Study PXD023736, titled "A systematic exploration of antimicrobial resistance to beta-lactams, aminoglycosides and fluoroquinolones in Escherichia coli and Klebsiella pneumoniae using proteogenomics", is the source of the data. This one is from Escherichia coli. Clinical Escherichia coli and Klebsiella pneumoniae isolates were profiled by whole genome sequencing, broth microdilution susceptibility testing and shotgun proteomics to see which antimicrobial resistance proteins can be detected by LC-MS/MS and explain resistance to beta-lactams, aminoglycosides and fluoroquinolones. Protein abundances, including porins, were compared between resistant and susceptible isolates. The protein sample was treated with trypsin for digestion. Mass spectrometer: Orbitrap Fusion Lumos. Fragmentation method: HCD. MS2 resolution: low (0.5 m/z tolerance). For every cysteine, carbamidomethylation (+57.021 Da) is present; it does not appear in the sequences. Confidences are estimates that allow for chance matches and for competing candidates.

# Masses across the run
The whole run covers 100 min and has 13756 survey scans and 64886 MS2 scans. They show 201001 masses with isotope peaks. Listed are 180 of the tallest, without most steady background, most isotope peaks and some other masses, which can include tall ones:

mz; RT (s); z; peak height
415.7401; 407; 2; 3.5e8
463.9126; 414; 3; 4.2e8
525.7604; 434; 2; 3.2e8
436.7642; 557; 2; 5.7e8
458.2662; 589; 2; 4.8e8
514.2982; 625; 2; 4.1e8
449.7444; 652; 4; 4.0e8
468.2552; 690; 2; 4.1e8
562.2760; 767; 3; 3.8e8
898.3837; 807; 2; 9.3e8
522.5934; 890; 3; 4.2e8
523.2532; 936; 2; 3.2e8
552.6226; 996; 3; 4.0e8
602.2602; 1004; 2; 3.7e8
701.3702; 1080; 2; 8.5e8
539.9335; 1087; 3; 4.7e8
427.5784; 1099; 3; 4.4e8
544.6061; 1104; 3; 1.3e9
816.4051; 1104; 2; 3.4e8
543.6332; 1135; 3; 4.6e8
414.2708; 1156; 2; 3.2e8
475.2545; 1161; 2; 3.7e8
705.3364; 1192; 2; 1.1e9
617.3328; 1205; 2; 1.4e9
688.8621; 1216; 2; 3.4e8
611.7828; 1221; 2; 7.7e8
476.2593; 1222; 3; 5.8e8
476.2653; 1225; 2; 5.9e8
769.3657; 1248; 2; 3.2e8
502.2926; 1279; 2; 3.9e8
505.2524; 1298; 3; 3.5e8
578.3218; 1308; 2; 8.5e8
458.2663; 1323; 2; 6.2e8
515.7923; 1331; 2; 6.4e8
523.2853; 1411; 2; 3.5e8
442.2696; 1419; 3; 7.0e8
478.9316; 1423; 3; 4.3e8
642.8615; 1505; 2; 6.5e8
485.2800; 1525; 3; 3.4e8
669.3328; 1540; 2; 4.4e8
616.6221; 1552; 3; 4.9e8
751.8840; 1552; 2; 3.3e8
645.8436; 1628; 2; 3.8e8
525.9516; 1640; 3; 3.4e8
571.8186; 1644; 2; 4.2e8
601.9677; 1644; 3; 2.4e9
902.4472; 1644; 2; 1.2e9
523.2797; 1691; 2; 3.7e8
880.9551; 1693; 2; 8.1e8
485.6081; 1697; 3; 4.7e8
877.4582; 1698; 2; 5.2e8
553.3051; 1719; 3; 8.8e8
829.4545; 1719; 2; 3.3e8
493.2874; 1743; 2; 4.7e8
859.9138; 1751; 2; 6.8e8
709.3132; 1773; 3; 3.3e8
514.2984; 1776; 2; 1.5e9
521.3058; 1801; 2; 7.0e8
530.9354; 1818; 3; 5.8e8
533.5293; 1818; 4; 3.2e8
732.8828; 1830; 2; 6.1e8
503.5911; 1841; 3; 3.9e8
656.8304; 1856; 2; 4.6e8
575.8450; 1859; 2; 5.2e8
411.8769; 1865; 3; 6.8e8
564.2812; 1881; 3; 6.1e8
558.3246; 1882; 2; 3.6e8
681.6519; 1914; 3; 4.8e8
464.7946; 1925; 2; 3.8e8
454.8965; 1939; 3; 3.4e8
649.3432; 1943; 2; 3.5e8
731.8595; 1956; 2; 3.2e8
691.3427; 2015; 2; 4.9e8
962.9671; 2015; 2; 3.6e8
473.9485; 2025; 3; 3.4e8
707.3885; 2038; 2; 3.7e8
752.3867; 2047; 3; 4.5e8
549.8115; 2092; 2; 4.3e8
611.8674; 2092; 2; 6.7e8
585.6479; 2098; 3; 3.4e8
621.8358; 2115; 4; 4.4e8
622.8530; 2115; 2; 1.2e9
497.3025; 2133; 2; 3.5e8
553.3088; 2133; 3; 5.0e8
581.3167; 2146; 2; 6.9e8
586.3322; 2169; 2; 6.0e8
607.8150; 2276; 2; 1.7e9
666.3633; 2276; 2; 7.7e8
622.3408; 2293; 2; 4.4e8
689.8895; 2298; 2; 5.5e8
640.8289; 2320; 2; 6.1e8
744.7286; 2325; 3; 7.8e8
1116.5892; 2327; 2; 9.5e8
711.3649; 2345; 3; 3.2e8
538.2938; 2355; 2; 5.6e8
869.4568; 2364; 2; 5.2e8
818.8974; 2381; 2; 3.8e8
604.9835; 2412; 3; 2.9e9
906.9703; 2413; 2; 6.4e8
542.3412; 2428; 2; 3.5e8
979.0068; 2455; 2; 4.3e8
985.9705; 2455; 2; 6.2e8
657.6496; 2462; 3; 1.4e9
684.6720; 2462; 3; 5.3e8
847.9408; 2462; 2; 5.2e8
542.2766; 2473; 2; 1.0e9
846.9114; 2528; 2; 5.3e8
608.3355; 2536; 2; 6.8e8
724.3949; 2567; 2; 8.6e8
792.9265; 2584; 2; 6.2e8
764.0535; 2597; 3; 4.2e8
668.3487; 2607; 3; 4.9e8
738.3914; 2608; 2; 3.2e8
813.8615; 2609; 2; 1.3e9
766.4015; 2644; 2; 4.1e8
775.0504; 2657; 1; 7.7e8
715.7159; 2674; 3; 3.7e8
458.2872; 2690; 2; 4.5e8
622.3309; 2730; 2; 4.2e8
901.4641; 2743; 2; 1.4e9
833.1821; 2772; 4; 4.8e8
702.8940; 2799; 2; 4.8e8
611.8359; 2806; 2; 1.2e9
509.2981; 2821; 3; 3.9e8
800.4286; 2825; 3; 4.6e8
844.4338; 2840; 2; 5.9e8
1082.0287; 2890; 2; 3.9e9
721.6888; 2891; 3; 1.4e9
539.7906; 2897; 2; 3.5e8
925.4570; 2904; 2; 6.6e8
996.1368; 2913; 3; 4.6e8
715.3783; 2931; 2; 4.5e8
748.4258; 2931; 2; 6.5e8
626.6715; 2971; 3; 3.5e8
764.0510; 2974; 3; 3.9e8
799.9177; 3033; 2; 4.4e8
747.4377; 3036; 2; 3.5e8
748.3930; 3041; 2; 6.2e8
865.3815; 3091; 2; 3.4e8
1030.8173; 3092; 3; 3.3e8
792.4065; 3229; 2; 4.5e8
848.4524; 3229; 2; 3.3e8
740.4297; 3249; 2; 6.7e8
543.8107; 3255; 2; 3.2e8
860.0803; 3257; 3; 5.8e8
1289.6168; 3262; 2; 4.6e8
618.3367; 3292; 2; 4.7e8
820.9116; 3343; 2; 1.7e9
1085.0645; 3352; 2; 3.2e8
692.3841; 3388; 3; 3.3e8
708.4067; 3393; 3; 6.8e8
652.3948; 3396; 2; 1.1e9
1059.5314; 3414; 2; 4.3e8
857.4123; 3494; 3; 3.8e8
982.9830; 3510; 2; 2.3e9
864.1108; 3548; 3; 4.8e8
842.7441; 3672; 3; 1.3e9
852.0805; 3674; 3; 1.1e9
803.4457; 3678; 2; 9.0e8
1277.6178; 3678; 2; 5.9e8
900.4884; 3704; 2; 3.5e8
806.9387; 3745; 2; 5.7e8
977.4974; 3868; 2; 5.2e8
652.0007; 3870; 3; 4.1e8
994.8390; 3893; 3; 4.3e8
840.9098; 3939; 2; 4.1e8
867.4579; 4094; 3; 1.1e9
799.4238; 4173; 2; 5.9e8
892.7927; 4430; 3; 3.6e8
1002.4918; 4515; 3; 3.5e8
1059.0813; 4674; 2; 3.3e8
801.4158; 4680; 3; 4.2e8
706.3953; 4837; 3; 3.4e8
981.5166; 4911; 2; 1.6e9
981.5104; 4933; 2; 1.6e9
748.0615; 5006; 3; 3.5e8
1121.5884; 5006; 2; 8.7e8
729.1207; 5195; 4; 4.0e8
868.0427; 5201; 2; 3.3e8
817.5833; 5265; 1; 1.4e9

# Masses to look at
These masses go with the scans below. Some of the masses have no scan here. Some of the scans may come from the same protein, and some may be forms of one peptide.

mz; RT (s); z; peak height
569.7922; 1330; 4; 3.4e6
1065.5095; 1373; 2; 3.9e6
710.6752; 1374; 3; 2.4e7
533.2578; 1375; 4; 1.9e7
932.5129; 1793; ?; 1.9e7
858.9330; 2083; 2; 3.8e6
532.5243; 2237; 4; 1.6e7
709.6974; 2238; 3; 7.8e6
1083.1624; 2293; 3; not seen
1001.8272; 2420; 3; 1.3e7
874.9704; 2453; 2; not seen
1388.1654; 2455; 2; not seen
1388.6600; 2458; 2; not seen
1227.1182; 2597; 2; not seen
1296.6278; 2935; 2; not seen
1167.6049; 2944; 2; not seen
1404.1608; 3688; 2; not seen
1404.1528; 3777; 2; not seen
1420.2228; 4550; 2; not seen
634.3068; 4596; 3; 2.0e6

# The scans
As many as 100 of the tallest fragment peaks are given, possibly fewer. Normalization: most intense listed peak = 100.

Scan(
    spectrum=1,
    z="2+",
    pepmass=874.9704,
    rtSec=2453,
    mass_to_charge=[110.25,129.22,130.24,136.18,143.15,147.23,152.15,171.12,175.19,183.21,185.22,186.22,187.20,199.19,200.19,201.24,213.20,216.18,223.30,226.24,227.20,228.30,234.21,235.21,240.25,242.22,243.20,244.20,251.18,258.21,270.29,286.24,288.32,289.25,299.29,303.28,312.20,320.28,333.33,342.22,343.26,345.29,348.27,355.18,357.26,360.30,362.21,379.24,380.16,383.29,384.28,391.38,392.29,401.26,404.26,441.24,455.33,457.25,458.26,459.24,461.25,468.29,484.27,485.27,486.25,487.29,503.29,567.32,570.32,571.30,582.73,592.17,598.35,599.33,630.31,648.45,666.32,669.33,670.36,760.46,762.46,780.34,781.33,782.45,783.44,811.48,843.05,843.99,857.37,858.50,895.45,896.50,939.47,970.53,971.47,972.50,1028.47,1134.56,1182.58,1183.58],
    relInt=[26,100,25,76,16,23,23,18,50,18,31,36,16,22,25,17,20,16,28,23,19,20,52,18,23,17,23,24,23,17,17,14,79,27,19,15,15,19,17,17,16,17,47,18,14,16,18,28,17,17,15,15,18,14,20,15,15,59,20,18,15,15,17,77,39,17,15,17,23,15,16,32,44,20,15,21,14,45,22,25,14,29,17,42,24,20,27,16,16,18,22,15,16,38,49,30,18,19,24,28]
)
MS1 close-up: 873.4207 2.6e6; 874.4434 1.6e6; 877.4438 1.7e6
Ranked matches:
- [-17.0265]-QVHHIAIIATDYAVSK 99%
Source protein: Uncharacterized protein YaeR (yaeR, P52096)
Annotation: 110.25 [imm(H)] | 129.22 [y(1)-H2O] | 136.18 [imm(Y)] | 147.23 [y(1)] | 183.21 [a(2)] | 216.18 [y(2)-H2O] | 234.21 [y(2)] | 320.28 [a(3)] | 333.33 [y(3)] | 348.27 [b(3)] | 404.26 [y(4)] | 457.25 [a(4)] | 468.29 [b(4)-NH3] | 485.27 [b(4)] | 567.32 [y(5)] | 570.32 [a(5)] | 598.35 [b(5)] | 599.33 [b(5) isotope] | 669.33 [b(6)] | 670.36 [b(6) isotope] | 782.45 [b(7)] | 783.44 [y(7)] | 1182.58 [b(11)]

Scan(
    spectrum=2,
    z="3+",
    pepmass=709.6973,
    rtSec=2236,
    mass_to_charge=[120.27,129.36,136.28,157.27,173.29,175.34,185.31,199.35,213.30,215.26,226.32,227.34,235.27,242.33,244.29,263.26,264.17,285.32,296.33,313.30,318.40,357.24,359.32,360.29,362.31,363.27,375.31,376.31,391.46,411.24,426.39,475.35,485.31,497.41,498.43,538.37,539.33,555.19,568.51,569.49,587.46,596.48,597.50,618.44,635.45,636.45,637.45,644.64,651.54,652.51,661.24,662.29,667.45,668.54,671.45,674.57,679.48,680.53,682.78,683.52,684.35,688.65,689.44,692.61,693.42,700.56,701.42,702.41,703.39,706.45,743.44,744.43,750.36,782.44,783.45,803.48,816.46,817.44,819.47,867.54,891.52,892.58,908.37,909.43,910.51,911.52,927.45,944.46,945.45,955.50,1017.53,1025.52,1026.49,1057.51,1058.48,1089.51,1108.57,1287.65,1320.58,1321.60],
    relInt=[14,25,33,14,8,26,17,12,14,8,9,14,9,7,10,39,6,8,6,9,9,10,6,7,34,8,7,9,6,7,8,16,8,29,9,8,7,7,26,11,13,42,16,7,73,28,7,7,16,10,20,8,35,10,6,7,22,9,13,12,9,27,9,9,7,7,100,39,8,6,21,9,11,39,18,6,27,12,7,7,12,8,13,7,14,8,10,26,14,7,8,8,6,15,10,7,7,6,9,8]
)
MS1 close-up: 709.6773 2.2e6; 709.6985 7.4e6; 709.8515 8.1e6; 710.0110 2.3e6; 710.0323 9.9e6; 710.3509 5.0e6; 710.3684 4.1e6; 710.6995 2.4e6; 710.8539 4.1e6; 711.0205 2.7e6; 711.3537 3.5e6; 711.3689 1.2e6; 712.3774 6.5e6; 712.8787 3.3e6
Ranked matches:
- RGVLAVM[+15.9949]PDM[+15.9949]DKFPYTVR 99%
Source protein: Polyribonucleotide nucleotidyltransferase (pnp, Q8X9M3)
Annotation: 120.27 [imm(F)] | 136.28 [imm(Y)] | 157.27 [b(3)^2+ or y(1)-H2O] | 175.34 [y(1)] | 285.32 [a(3)] | 296.33 [b(3)-NH3] | 313.30 [b(3)] | 318.40 [y(5)^2+] | 375.31 [y(3)] | 426.39 [b(4)] | 497.41 [b(5)] | 498.43 [b(5) isotope] | 538.37 [y(4)] | 596.48 [b(6)] | 597.50 [b(6) isotope] | 618.44 [y(5)-NH3] | 635.45 [y(5)] | 636.45 [y(5) isotope] | 644.64 [y(10)^2+] | 743.44 [b(7)] | 744.43 [b(7) isotope] | 782.44 [y(6)] | 783.45 [y(6) isotope] | 910.51 [y(7)] | 911.52 [y(7) isotope] | 927.45 [b(16)^2+] | 955.50 [b(9)] | 1025.52 [y(8)] | 1026.49 [y(8) isotope] | 1287.65 [y(10)]

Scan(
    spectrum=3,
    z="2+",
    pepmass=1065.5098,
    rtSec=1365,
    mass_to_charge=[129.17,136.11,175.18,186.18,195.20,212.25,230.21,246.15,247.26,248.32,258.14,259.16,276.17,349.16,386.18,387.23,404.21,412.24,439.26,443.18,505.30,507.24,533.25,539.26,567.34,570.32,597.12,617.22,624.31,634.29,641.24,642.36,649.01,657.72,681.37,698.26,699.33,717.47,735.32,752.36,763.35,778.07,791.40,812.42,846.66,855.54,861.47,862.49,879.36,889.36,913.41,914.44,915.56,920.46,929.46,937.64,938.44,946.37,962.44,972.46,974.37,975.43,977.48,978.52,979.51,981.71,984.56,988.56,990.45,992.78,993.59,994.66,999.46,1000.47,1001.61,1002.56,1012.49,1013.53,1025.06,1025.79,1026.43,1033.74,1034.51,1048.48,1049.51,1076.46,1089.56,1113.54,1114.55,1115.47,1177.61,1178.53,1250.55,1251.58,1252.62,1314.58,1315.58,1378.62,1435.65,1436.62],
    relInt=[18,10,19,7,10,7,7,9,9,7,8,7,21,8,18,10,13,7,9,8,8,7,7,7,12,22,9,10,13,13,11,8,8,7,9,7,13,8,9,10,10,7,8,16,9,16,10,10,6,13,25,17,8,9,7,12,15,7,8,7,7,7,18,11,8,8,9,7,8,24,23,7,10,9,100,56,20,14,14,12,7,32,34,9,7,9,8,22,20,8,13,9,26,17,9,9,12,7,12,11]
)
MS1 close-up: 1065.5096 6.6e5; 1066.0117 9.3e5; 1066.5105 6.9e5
Ranked matches:
- KFQYGQHTVTLETGM[+15.9949]M[+15.9949]AR 99%
Source protein: Polyribonucleotide nucleotidyltransferase (pnp, Q8X9M3)
Annotation: 136.11 [imm(Y)] | 175.18 [y(1)] | 246.15 [y(2)] | 258.14 [b(2)-H2O] | 276.17 [b(2)] | 386.18 [b(3)-H2O] | 404.21 [b(3)] | 539.26 [a(4)] | 567.34 [b(4)] | 597.12 [y(5)] | 624.31 [b(5)] | 698.26 [y(6)] | 735.32 [b(6)-NH3] | 752.36 [b(6)] | 861.47 [a(7)] | 889.36 [b(7)] | 962.44 [a(8)] | 972.46 [b(8)-H2O] | 990.45 [b(8)] | 1001.61 [y(17)^2+] | 1089.56 [b(9)] | 1378.62 [y(12)]

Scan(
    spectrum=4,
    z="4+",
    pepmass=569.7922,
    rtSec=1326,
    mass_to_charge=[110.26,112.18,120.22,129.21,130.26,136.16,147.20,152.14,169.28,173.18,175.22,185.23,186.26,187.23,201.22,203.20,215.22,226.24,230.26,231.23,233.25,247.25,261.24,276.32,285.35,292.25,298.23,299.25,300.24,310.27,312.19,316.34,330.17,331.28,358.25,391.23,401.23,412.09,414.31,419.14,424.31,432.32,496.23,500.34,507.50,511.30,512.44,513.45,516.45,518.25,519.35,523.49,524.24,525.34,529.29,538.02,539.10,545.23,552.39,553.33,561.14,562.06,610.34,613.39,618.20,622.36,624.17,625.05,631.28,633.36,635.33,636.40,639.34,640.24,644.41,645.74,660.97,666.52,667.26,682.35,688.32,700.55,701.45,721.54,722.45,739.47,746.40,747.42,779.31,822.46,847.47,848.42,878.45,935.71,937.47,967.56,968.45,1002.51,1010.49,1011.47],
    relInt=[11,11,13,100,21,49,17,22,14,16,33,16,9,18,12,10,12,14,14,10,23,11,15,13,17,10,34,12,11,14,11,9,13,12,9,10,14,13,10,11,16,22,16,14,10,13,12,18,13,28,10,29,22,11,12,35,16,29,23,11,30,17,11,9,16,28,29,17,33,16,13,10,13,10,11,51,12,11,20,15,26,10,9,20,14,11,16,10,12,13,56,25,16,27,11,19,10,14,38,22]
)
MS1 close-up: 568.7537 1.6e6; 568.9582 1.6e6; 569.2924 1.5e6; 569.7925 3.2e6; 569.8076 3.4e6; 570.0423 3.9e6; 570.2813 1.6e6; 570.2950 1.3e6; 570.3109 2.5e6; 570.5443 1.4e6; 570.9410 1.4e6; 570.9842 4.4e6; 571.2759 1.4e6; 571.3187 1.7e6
Ranked matches:
- TIDELANECRSSVGLTQAALK 95%
Source protein: Uncharacterized protein YhfZ (yhfZ, P45552)
Annotation: 129.21 [y(1)-H2O] | 147.20 [y(1)] | 187.23 [a(2)] | 215.22 [b(2)] | 312.19 [b(3)-H2O] | 330.17 [b(3)] | 538.02 [y(11)^2+] | 631.28 [y(6)] | 645.74 [b(11)^2+]

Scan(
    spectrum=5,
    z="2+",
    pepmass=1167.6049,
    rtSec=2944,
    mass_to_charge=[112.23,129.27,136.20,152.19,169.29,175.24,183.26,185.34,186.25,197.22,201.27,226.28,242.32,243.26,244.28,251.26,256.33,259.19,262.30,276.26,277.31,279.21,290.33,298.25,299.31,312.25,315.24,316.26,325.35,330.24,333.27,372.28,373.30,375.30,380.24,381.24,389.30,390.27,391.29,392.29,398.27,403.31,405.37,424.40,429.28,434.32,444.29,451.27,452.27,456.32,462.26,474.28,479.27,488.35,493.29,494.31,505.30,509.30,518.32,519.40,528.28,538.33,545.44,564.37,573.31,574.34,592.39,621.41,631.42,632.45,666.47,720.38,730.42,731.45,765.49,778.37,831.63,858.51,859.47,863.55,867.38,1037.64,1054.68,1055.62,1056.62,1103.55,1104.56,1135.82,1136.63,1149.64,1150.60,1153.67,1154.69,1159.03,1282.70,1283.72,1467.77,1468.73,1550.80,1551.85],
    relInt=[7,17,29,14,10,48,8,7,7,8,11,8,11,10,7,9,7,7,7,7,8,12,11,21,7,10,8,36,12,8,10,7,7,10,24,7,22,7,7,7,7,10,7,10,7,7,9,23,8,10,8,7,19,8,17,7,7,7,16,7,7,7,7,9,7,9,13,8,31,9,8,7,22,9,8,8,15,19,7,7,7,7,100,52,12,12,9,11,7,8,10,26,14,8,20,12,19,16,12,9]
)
Ranked matches:
- VTDYLQM[+15.9949]GQEVPVKVLEVDR 99%
Source protein: Polyribonucleotide nucleotidyltransferase (pnp, Q8X9M3)
Annotation: 136.20 [imm(Y)] | 175.24 [y(1)] | 183.26 [b(2)-H2O] | 201.27 [b(2)] | 290.33 [y(2)] | 298.25 [b(3)-H2O] | 316.26 [b(3)] | 372.28 [y(3)-NH3] | 389.30 [y(3)] | 390.27 [y(3) isotope] | 451.27 [a(4)] | 462.26 [b(4)-NH3] | 479.27 [b(4)] | 518.32 [y(4)] | 519.40 [y(4) isotope] | 564.37 [a(5)] | 574.34 [b(5)-H2O] | 592.39 [b(5)] | 631.42 [y(5)] | 632.45 [y(5) isotope] | 720.38 [b(6)] | 730.42 [y(6)] | 731.45 [y(6) isotope] | 858.51 [y(7)] | 859.47 [y(7) isotope] | 867.38 [b(7)] | 1037.64 [y(9)-NH3] | 1054.68 [y(9)] | 1055.62 [y(9) isotope] | 1153.67 [y(10)] | 1154.69 [y(10) isotope] | 1282.70 [y(11)] | 1283.72 [y(11) isotope] | 1467.77 [y(13)] | 1468.73 [y(13) isotope]

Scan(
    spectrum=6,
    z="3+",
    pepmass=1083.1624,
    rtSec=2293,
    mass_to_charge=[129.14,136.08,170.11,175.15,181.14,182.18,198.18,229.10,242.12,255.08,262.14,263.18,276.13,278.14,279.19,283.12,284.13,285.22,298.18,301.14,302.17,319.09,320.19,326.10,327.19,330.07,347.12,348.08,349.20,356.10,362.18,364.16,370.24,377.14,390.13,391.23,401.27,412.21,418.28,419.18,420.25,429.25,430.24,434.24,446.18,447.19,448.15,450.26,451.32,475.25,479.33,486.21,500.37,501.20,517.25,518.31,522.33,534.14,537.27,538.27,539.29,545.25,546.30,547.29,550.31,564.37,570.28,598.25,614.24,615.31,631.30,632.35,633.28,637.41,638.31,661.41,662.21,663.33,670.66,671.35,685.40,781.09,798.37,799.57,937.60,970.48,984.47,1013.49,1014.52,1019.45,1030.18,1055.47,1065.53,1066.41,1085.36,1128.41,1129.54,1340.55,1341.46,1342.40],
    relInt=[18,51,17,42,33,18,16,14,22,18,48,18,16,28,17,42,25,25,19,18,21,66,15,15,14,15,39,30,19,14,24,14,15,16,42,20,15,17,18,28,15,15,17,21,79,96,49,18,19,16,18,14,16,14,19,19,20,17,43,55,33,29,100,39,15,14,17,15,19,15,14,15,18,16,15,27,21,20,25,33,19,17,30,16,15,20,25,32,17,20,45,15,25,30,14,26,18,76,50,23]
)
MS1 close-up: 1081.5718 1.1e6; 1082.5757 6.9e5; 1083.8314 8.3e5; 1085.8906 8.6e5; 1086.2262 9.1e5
Ranked matches:
- NM[+15.9949]GALGALSVDM[+15.9949]TQANSTLPDDSQHDGQSVR 90%
Source protein: Outer membrane usher protein FimD (fimD, P30130)
Annotation: 175.15 [y(1)] | 181.14 [y(3)^2+] | 262.14 [b(2)] | 319.09 [b(3)] | 362.18 [a(4)] | 390.13 [b(4)] | 475.25 [a(5)] | 486.21 [b(5)-NH3] | 546.30 [y(5)] | 547.29 [y(5) isotope] | 614.24 [b(7)-NH3] | 631.30 [b(7)] | 661.41 [y(6)] | 798.37 [y(7)] | 799.57 [y(7) isotope] | 1013.49 [y(9)] | 1014.52 [y(9) isotope] | 1128.41 [y(10)] | 1129.54 [y(10) isotope] | 1340.55 [y(12)] | 1341.46 [y(12) isotope]

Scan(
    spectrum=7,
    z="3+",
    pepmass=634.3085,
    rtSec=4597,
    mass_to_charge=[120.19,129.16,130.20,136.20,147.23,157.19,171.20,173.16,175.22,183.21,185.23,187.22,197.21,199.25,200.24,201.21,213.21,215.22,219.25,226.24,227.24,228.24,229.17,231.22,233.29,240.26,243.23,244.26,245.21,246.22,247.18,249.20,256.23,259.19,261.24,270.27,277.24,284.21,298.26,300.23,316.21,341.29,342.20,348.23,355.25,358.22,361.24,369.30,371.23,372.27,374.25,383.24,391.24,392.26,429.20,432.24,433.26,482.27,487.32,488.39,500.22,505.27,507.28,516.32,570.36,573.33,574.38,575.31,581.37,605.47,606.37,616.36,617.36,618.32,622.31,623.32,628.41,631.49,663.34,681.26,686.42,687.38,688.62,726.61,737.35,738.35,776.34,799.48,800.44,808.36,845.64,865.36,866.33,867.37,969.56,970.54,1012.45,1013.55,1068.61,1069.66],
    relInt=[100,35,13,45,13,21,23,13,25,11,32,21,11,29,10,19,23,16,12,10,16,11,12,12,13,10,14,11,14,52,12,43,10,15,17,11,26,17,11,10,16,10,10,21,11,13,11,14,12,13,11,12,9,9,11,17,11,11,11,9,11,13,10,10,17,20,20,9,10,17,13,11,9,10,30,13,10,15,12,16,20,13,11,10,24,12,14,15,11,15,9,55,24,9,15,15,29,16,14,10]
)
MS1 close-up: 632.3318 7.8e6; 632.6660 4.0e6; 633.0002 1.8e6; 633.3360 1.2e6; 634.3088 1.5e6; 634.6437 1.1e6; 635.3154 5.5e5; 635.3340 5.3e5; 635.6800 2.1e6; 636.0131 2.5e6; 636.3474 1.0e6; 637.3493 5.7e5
Ranked matches:
- YLAIADELFGADW[+3.9949]ADAR 90%
Source protein: Deoxyribose-phosphate aldolase (deoC, Q8XB36)
Annotation: 120.19 [imm(F)] | 136.20 [imm(Y)] | 175.22 [y(1)] | 229.17 [y(2)-NH3] | 246.22 [y(2)] | 249.20 [a(2)] | 259.19 [b(2)-H2O] | 277.24 [b(2)] | 348.23 [b(3)] | 361.24 [y(3)] | 432.24 [y(4)] | 622.31 [y(5)] | 623.32 [y(5) isotope] | 737.35 [y(6)] | 738.35 [y(6) isotope] | 776.34 [b(7)] | 808.36 [y(7)] | 865.36 [y(8)] | 866.33 [y(8) isotope] | 1012.45 [y(9)] | 1013.55 [y(9) isotope]

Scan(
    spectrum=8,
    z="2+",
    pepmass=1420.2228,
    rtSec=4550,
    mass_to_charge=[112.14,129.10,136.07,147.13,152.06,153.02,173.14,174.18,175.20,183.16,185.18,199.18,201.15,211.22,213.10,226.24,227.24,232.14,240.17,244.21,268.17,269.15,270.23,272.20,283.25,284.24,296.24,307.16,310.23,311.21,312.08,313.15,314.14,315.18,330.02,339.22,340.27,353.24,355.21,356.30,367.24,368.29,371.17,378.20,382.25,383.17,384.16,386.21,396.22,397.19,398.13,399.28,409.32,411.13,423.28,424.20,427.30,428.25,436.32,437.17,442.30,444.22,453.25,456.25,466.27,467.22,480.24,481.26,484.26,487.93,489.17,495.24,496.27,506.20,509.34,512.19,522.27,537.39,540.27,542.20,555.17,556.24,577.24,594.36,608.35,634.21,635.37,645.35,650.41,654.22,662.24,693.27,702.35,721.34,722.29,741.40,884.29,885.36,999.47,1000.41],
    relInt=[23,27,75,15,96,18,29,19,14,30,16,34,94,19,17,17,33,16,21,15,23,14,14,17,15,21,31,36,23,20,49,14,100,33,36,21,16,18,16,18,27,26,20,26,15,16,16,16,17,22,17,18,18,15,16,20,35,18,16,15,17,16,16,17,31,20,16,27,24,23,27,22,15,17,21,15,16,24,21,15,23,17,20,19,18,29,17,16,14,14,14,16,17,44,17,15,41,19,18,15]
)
Ranked matches: no peptide assigned

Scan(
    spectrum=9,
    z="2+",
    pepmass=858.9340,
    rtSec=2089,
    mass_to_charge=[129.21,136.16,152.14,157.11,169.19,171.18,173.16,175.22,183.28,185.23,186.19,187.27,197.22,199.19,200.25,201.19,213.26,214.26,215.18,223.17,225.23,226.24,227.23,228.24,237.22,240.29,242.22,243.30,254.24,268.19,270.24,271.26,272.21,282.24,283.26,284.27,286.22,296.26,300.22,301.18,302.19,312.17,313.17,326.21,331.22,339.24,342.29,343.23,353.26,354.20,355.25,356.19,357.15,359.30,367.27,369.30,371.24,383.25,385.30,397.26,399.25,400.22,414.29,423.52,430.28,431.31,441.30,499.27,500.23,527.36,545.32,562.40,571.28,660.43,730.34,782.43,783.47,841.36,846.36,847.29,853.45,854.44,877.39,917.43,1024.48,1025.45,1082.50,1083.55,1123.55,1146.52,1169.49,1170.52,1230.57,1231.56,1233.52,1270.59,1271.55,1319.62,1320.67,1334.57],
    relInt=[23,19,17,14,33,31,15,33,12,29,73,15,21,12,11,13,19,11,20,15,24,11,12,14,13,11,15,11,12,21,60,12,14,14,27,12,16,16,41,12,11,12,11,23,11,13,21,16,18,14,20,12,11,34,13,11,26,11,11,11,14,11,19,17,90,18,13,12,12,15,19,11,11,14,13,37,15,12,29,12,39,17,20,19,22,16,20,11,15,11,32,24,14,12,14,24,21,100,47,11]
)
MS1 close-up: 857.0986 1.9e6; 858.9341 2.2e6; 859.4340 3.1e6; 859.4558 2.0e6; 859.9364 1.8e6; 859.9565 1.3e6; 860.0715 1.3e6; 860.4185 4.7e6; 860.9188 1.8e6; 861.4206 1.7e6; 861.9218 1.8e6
Ranked matches:
- IGVLTSGGDAPGM[+15.9949]N[+0.9840]AAIR 98%
Source protein: ATP-dependent 6-phosphofructokinase isozyme 1 (pfkA, P0A797)
Annotation: 157.11 [y(1)-H2O] | 171.18 [b(2)] | 175.22 [y(1)] | 242.22 [a(3)] | 270.24 [b(3)] | 342.29 [y(3)-NH3] | 355.25 [a(4)] | 359.30 [y(3)] | 383.25 [b(4)] | 430.28 [y(4)] | 431.31 [y(4) isotope] | 527.36 [y(5)-H2O] | 545.32 [y(5)] | 571.28 [b(6)] | 782.43 [b(9)-H2O] | 783.47 [b(9)-H2O isotope] | 846.36 [y(8)] | 847.29 [y(8) isotope] | 853.45 [b(10)-H2O] | 854.44 [b(10)-H2O isotope] | 917.43 [y(9)] | 1146.52 [y(12)] | 1233.52 [y(13)] | 1270.59 [b(14)-NH3] | 1271.55 [b(14)-NH3 isotope] | 1334.57 [y(14)]

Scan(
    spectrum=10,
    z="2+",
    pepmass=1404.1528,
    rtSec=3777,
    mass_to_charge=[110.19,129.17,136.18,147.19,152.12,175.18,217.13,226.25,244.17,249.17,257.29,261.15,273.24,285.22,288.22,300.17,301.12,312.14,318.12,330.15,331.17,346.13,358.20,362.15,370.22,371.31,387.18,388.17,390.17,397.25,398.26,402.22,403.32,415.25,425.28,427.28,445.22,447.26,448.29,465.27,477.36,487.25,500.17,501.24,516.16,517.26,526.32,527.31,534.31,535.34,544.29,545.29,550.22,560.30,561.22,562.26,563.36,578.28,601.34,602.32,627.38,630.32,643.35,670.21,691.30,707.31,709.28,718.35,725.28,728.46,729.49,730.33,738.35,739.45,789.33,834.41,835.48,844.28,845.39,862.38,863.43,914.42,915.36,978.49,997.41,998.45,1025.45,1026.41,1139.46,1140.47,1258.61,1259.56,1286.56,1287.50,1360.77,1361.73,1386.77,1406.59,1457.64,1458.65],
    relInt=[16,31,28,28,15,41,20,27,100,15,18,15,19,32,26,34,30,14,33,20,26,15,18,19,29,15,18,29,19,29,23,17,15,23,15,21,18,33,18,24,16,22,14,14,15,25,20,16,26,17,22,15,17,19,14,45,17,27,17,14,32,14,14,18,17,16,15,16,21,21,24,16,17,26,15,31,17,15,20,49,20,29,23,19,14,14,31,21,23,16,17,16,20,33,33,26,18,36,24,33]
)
Ranked matches:
- TDTFLFHYNFPPYSVGETGM[+15.9949]VGSPK 98%
Source protein: Polyribonucleotide nucleotidyltransferase (pnp, Q8X9M3)
Annotation: 110.19 [imm(H)] | 129.17 [y(1)-H2O] | 136.18 [imm(Y)] | 147.19 [y(1)] | 217.13 [b(2)] | 244.17 [y(2)] | 300.17 [b(3)-H2O] | 318.12 [b(3)] | 331.17 [y(3)] | 370.22 [y(4)-H2O] | 388.17 [y(4)] | 447.26 [b(4)-H2O] | 465.27 [b(4)] | 487.25 [y(5)] | 550.22 [a(5)] | 560.30 [b(5)-H2O] | 578.28 [b(5)] | 691.30 [y(7)] | 707.31 [b(6)-H2O] | 725.28 [b(6)] | 834.41 [a(7)] | 862.38 [b(7)] | 863.43 [b(7) isotope] | 978.49 [y(10)] | 997.41 [a(8)] | 1025.45 [b(8)] | 1026.41 [b(8) isotope] | 1139.46 [b(9)] | 1140.47 [b(9) isotope] | 1258.61 [a(10)] | 1286.56 [b(10)]

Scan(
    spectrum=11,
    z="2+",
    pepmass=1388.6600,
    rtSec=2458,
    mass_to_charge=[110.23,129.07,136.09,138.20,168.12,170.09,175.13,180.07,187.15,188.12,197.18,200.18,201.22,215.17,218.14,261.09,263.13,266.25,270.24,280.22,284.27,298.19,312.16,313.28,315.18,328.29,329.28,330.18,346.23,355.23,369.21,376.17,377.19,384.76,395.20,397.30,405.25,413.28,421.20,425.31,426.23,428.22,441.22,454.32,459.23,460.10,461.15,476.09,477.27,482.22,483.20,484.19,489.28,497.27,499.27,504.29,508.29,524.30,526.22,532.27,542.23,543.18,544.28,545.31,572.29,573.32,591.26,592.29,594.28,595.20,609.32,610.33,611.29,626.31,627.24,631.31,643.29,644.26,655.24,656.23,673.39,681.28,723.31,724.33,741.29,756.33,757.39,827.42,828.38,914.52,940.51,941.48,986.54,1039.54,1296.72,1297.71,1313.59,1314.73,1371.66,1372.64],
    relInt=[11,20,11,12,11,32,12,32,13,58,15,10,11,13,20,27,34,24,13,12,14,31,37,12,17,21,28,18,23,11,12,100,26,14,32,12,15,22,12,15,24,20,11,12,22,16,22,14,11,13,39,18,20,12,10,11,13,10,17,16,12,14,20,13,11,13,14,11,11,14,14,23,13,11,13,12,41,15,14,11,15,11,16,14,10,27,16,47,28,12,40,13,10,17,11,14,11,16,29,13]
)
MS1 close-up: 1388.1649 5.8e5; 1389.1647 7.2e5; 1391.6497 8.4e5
Ranked matches:
- LM[+15.9949]DLTTLNDDDTDEKVIALCHQAK selected as M+1 90%
- LM[+15.9949]DLTTLN[+0.9840]DDDTDEKVIALCHQAK 5%
The 1 Da shift has two readings: isotope or deamidation.
Source protein: Deoxyribose-phosphate aldolase (deoC, Q8XB36)
Annotation for the leading candidate: 129.07 [y(1)-H2O] | 200.18 [y(2)-H2O] | 218.14 [y(2)] | 261.09 [b(2)] | 346.23 [y(3)] | 376.17 [b(3)] | 377.19 [b(3) isotope] | 461.15 [a(4)] | 483.20 [y(4)] | 489.28 [b(4)] | 572.29 [b(5)-H2O] | 626.31 [y(5)-NH3] | 643.29 [y(5)] | 644.26 [y(5) isotope] | 673.39 [b(6)-H2O] | 756.33 [y(6)] | 757.39 [y(6) isotope] | 827.42 [y(7)] | 828.38 [y(7) isotope] | 940.51 [y(8)] | 941.48 [y(8) isotope] | 986.54 [y(17)^2+] | 1039.54 [y(9)] | 1296.72 [y(11)]

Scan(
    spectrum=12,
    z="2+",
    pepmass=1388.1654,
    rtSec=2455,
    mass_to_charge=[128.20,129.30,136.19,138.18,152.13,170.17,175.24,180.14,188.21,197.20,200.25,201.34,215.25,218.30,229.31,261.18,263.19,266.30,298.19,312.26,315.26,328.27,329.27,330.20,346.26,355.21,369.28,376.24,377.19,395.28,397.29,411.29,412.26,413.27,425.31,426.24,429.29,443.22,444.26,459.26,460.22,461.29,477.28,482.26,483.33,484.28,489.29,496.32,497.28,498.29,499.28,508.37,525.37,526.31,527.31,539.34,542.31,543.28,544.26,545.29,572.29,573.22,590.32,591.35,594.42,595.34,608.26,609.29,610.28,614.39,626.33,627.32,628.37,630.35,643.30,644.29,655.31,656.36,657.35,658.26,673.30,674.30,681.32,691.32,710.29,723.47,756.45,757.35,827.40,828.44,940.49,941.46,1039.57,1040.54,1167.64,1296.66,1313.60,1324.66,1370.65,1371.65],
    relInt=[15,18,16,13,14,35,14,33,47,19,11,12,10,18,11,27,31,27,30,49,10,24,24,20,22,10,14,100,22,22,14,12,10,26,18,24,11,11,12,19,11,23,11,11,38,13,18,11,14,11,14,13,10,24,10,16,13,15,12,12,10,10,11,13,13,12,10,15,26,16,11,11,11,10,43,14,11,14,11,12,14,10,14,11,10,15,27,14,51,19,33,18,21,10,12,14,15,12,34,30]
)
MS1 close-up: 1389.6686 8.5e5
Ranked matches:
- LM[+15.9949]DLTTLNDDDTDEKVIALCHQAK 99%
Source protein: Deoxyribose-phosphate aldolase (deoC, Q8XB36)
Annotation: 218.30 [y(2)] | 261.18 [b(2)] | 328.27 [y(3)-H2O] | 329.27 [y(3)-NH3] | 346.26 [y(3)] | 376.24 [b(3)] | 377.19 [b(3) isotope] | 461.29 [a(4)] | 483.33 [y(4)] | 484.28 [y(4) isotope] | 489.29 [b(4)] | 572.29 [b(5)-H2O] | 590.32 [b(5)] | 626.33 [y(5)-NH3] | 643.30 [y(5)] | 644.29 [y(5) isotope] | 673.30 [b(6)-H2O] | 691.32 [b(6)] | 756.45 [y(6)] | 757.35 [y(6) isotope] | 827.40 [y(7)] | 828.44 [y(7) isotope] | 940.49 [y(8)] | 941.46 [y(8) isotope] | 1039.57 [y(9)] | 1040.54 [y(9) isotope] | 1167.64 [y(10)] | 1296.66 [y(11)]

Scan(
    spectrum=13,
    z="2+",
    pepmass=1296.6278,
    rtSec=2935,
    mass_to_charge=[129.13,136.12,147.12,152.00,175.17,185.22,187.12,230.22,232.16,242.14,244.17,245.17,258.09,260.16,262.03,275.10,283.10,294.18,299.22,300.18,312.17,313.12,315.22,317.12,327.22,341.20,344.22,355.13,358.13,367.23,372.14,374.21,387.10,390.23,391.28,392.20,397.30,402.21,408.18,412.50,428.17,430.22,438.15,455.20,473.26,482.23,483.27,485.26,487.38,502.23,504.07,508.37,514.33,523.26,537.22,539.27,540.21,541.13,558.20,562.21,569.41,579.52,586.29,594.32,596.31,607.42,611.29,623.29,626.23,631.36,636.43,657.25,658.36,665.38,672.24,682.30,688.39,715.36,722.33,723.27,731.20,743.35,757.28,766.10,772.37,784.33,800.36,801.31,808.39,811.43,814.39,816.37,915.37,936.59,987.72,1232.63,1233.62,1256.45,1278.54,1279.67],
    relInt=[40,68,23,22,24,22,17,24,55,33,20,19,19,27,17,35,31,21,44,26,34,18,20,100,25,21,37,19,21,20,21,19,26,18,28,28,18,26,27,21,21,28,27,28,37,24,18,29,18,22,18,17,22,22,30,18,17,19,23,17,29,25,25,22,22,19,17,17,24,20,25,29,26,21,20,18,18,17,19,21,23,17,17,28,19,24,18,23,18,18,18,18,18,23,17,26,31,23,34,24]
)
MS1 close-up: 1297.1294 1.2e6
Ranked matches:
- CVGIQNEQLVHHDIIDAIENM[+15.9949]K 99%
Source protein: ATP-dependent 6-phosphofructokinase isozyme 1 (pfkA, P0A797)
Annotation: 129.13 [y(1)-H2O] | 147.12 [y(1)] | 232.16 [a(2)] | 242.14 [b(2)-H2O] | 260.16 [b(2)] | 294.18 [y(2)] | 317.12 [b(3)] | 402.21 [a(4)] | 408.18 [y(3)] | 430.22 [b(4)] | 537.22 [y(4)] | 558.20 [b(5)] | 672.24 [b(6)] | 784.33 [b(7)-NH3] | 801.31 [b(7)] | 1278.54 [b(11)] | 1279.67 [b(11) isotope]

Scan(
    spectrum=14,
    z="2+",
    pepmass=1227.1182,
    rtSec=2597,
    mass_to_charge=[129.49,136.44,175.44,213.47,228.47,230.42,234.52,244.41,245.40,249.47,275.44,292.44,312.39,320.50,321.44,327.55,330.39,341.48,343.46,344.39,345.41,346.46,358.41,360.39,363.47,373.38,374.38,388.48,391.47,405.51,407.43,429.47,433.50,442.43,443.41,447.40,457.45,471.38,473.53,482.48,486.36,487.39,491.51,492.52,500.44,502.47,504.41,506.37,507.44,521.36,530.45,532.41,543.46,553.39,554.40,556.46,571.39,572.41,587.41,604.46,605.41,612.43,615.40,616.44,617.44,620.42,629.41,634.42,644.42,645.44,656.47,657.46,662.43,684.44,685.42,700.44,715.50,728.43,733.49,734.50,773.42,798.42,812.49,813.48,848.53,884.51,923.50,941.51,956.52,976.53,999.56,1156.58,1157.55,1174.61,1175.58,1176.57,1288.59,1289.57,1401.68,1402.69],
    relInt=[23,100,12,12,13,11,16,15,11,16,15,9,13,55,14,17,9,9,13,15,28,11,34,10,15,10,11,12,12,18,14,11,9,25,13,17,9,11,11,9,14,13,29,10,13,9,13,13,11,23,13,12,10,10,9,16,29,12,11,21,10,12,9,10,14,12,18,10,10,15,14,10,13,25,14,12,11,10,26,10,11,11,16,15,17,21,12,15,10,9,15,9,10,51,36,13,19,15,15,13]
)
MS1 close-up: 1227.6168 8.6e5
Ranked matches:
- VGYINDQYVLNPTQDELKESK 99%
Source protein: Polyribonucleotide nucleotidyltransferase (pnp, Q8X9M3)
Annotation: 136.44 [imm(Y)] | 320.50 [b(3)] | 363.47 [y(3)] | 433.50 [b(4)] | 491.51 [y(4)] | 492.52 [y(4) isotope] | 530.45 [b(5)-NH3] | 604.46 [y(5)] | 605.41 [y(5) isotope] | 634.42 [a(6)] | 644.42 [b(6)-H2O] | 645.44 [b(6)-NH3] | 662.43 [b(6)] | 715.50 [y(6)-H2O] | 733.49 [y(6)] | 734.50 [y(6) isotope] | 773.42 [b(7)-NH3] | 848.53 [y(7)] | 976.53 [y(8)] | 1174.61 [y(10)] | 1175.58 [y(10) isotope] | 1288.59 [y(11)] | 1289.57 [y(11) isotope] | 1401.68 [y(12)] | 1402.69 [y(12) isotope]

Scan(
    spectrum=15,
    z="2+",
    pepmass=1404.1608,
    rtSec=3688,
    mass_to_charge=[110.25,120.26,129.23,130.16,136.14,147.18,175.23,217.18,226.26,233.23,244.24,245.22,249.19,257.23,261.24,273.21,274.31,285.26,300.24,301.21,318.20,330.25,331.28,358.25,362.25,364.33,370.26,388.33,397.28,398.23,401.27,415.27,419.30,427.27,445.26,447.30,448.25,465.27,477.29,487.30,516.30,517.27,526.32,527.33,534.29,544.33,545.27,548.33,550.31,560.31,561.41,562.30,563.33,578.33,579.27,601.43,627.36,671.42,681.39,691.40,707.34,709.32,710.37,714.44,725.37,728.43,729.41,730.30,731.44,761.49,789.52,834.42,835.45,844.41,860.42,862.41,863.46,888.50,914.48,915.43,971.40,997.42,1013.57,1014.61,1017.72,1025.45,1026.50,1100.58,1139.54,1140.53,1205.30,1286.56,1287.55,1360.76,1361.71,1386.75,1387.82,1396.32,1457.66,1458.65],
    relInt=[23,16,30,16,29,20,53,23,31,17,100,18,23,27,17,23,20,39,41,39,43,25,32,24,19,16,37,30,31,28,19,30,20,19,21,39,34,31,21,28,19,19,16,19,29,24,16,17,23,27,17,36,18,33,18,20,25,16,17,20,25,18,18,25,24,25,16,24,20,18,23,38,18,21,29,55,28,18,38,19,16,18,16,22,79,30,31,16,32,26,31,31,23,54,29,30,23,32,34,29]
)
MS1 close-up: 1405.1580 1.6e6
The same precursor as scan 10. Shared peaks include that scan's b(9), b(10), y(1), y(2), y(3), y(4), y(5) and y(7).
Ranked matches:
- TDTFLFHYNFPPYSVGETGM[+15.9949]VGSPK 98%
Source protein: Polyribonucleotide nucleotidyltransferase (pnp, Q8X9M3)
Annotation: 110.25 [imm(H)] | 120.26 [imm(F)] | 129.23 [y(1)-H2O] | 136.14 [imm(Y)] | 147.18 [y(1)] | 217.18 [b(2)] | 226.26 [y(2)-H2O] | 244.24 [y(2)] | 300.24 [b(3)-H2O] | 318.20 [b(3)] | 331.28 [y(3)] | 388.33 [y(4)] | 447.30 [b(4)-H2O] | 465.27 [b(4)] | 487.30 [y(5)] | 550.31 [a(5)] | 560.31 [b(5)-H2O] | 578.33 [b(5)] | 691.40 [y(7)] | 707.34 [b(6)-H2O] | 725.37 [b(6)] | 761.49 [y(15)^2+] | 834.42 [a(7)] | 844.41 [b(7)-H2O] | 862.41 [b(7)] | 863.46 [b(7) isotope] | 1025.45 [b(8)] | 1139.54 [b(9)] | 1140.53 [b(9) isotope] | 1286.56 [b(10)] | 1287.55 [b(10) isotope]

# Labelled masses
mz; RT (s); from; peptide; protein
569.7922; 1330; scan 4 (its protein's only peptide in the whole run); TIDELANECRSSVGLTQAALK; yhfZ (rests on one peptide)
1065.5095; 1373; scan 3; KFQYGQHTVTLETGM[+15.9949]M[+15.9949]AR; pnp
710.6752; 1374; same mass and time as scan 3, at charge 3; KFQYGQHTVTLETGM[+15.9949]M[+15.9949]AR; pnp
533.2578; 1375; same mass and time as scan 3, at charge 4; KFQYGQHTVTLETGM[+15.9949]M[+15.9949]AR; pnp
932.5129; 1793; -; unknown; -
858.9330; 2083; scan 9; IGVLTSGGDAPGM[+15.9949]N[+0.9840]AAIR; pfkA
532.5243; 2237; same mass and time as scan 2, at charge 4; RGVLAVM[+15.9949]PDM[+15.9949]DKFPYTVR; pnp
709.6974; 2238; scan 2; RGVLAVM[+15.9949]PDM[+15.9949]DKFPYTVR; pnp
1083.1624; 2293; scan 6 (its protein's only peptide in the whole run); NM[+15.9949]GALGALSVDM[+15.9949]TQANSTLPDDSQHDGQSVR; fimD (rests on one peptide)
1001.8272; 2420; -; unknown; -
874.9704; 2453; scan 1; [-17.0265]-QVHHIAIIATDYAVSK; yaeR
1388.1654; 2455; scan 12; LM[+15.9949]DLTTLNDDDTDEKVIALCHQAK; deoC
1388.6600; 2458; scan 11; LM[+15.9949]DLTTLNDDDTDEKVIALCHQAK selected as M+1; deoC
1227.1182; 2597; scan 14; VGYINDQYVLNPTQDELKESK; pnp
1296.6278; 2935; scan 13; CVGIQNEQLVHHDIIDAIENM[+15.9949]K; pfkA
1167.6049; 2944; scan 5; VTDYLQM[+15.9949]GQEVPVKVLEVDR; pnp
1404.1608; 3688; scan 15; TDTFLFHYNFPPYSVGETGM[+15.9949]VGSPK; pnp
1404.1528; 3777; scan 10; TDTFLFHYNFPPYSVGETGM[+15.9949]VGSPK; pnp
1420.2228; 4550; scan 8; unknown; -
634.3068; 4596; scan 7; YLAIADELFGADW[+3.9949]ADAR; deoC

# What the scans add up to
- Scans 2, 3, 5, 10, 14 and 15: 5 peptides of Polyribonucleotide nucleotidyltransferase (pnp, Q8X9M3). These scans cover residues 8-25, 154-174, 373-397, 409-426 and 662-681 of its 711 residues.
- Scans 7, 11 and 12: 2 peptides of Deoxyribose-phosphate aldolase (deoC, Q8XB36). These scans cover residues 14-37 and 215-231 of its 259 residues.
- Scans 9 and 13: 2 peptides of ATP-dependent 6-phosphofructokinase isozyme 1 (pfkA, P0A797). These scans cover residues 5-22 and 284-305 of its 320 residues.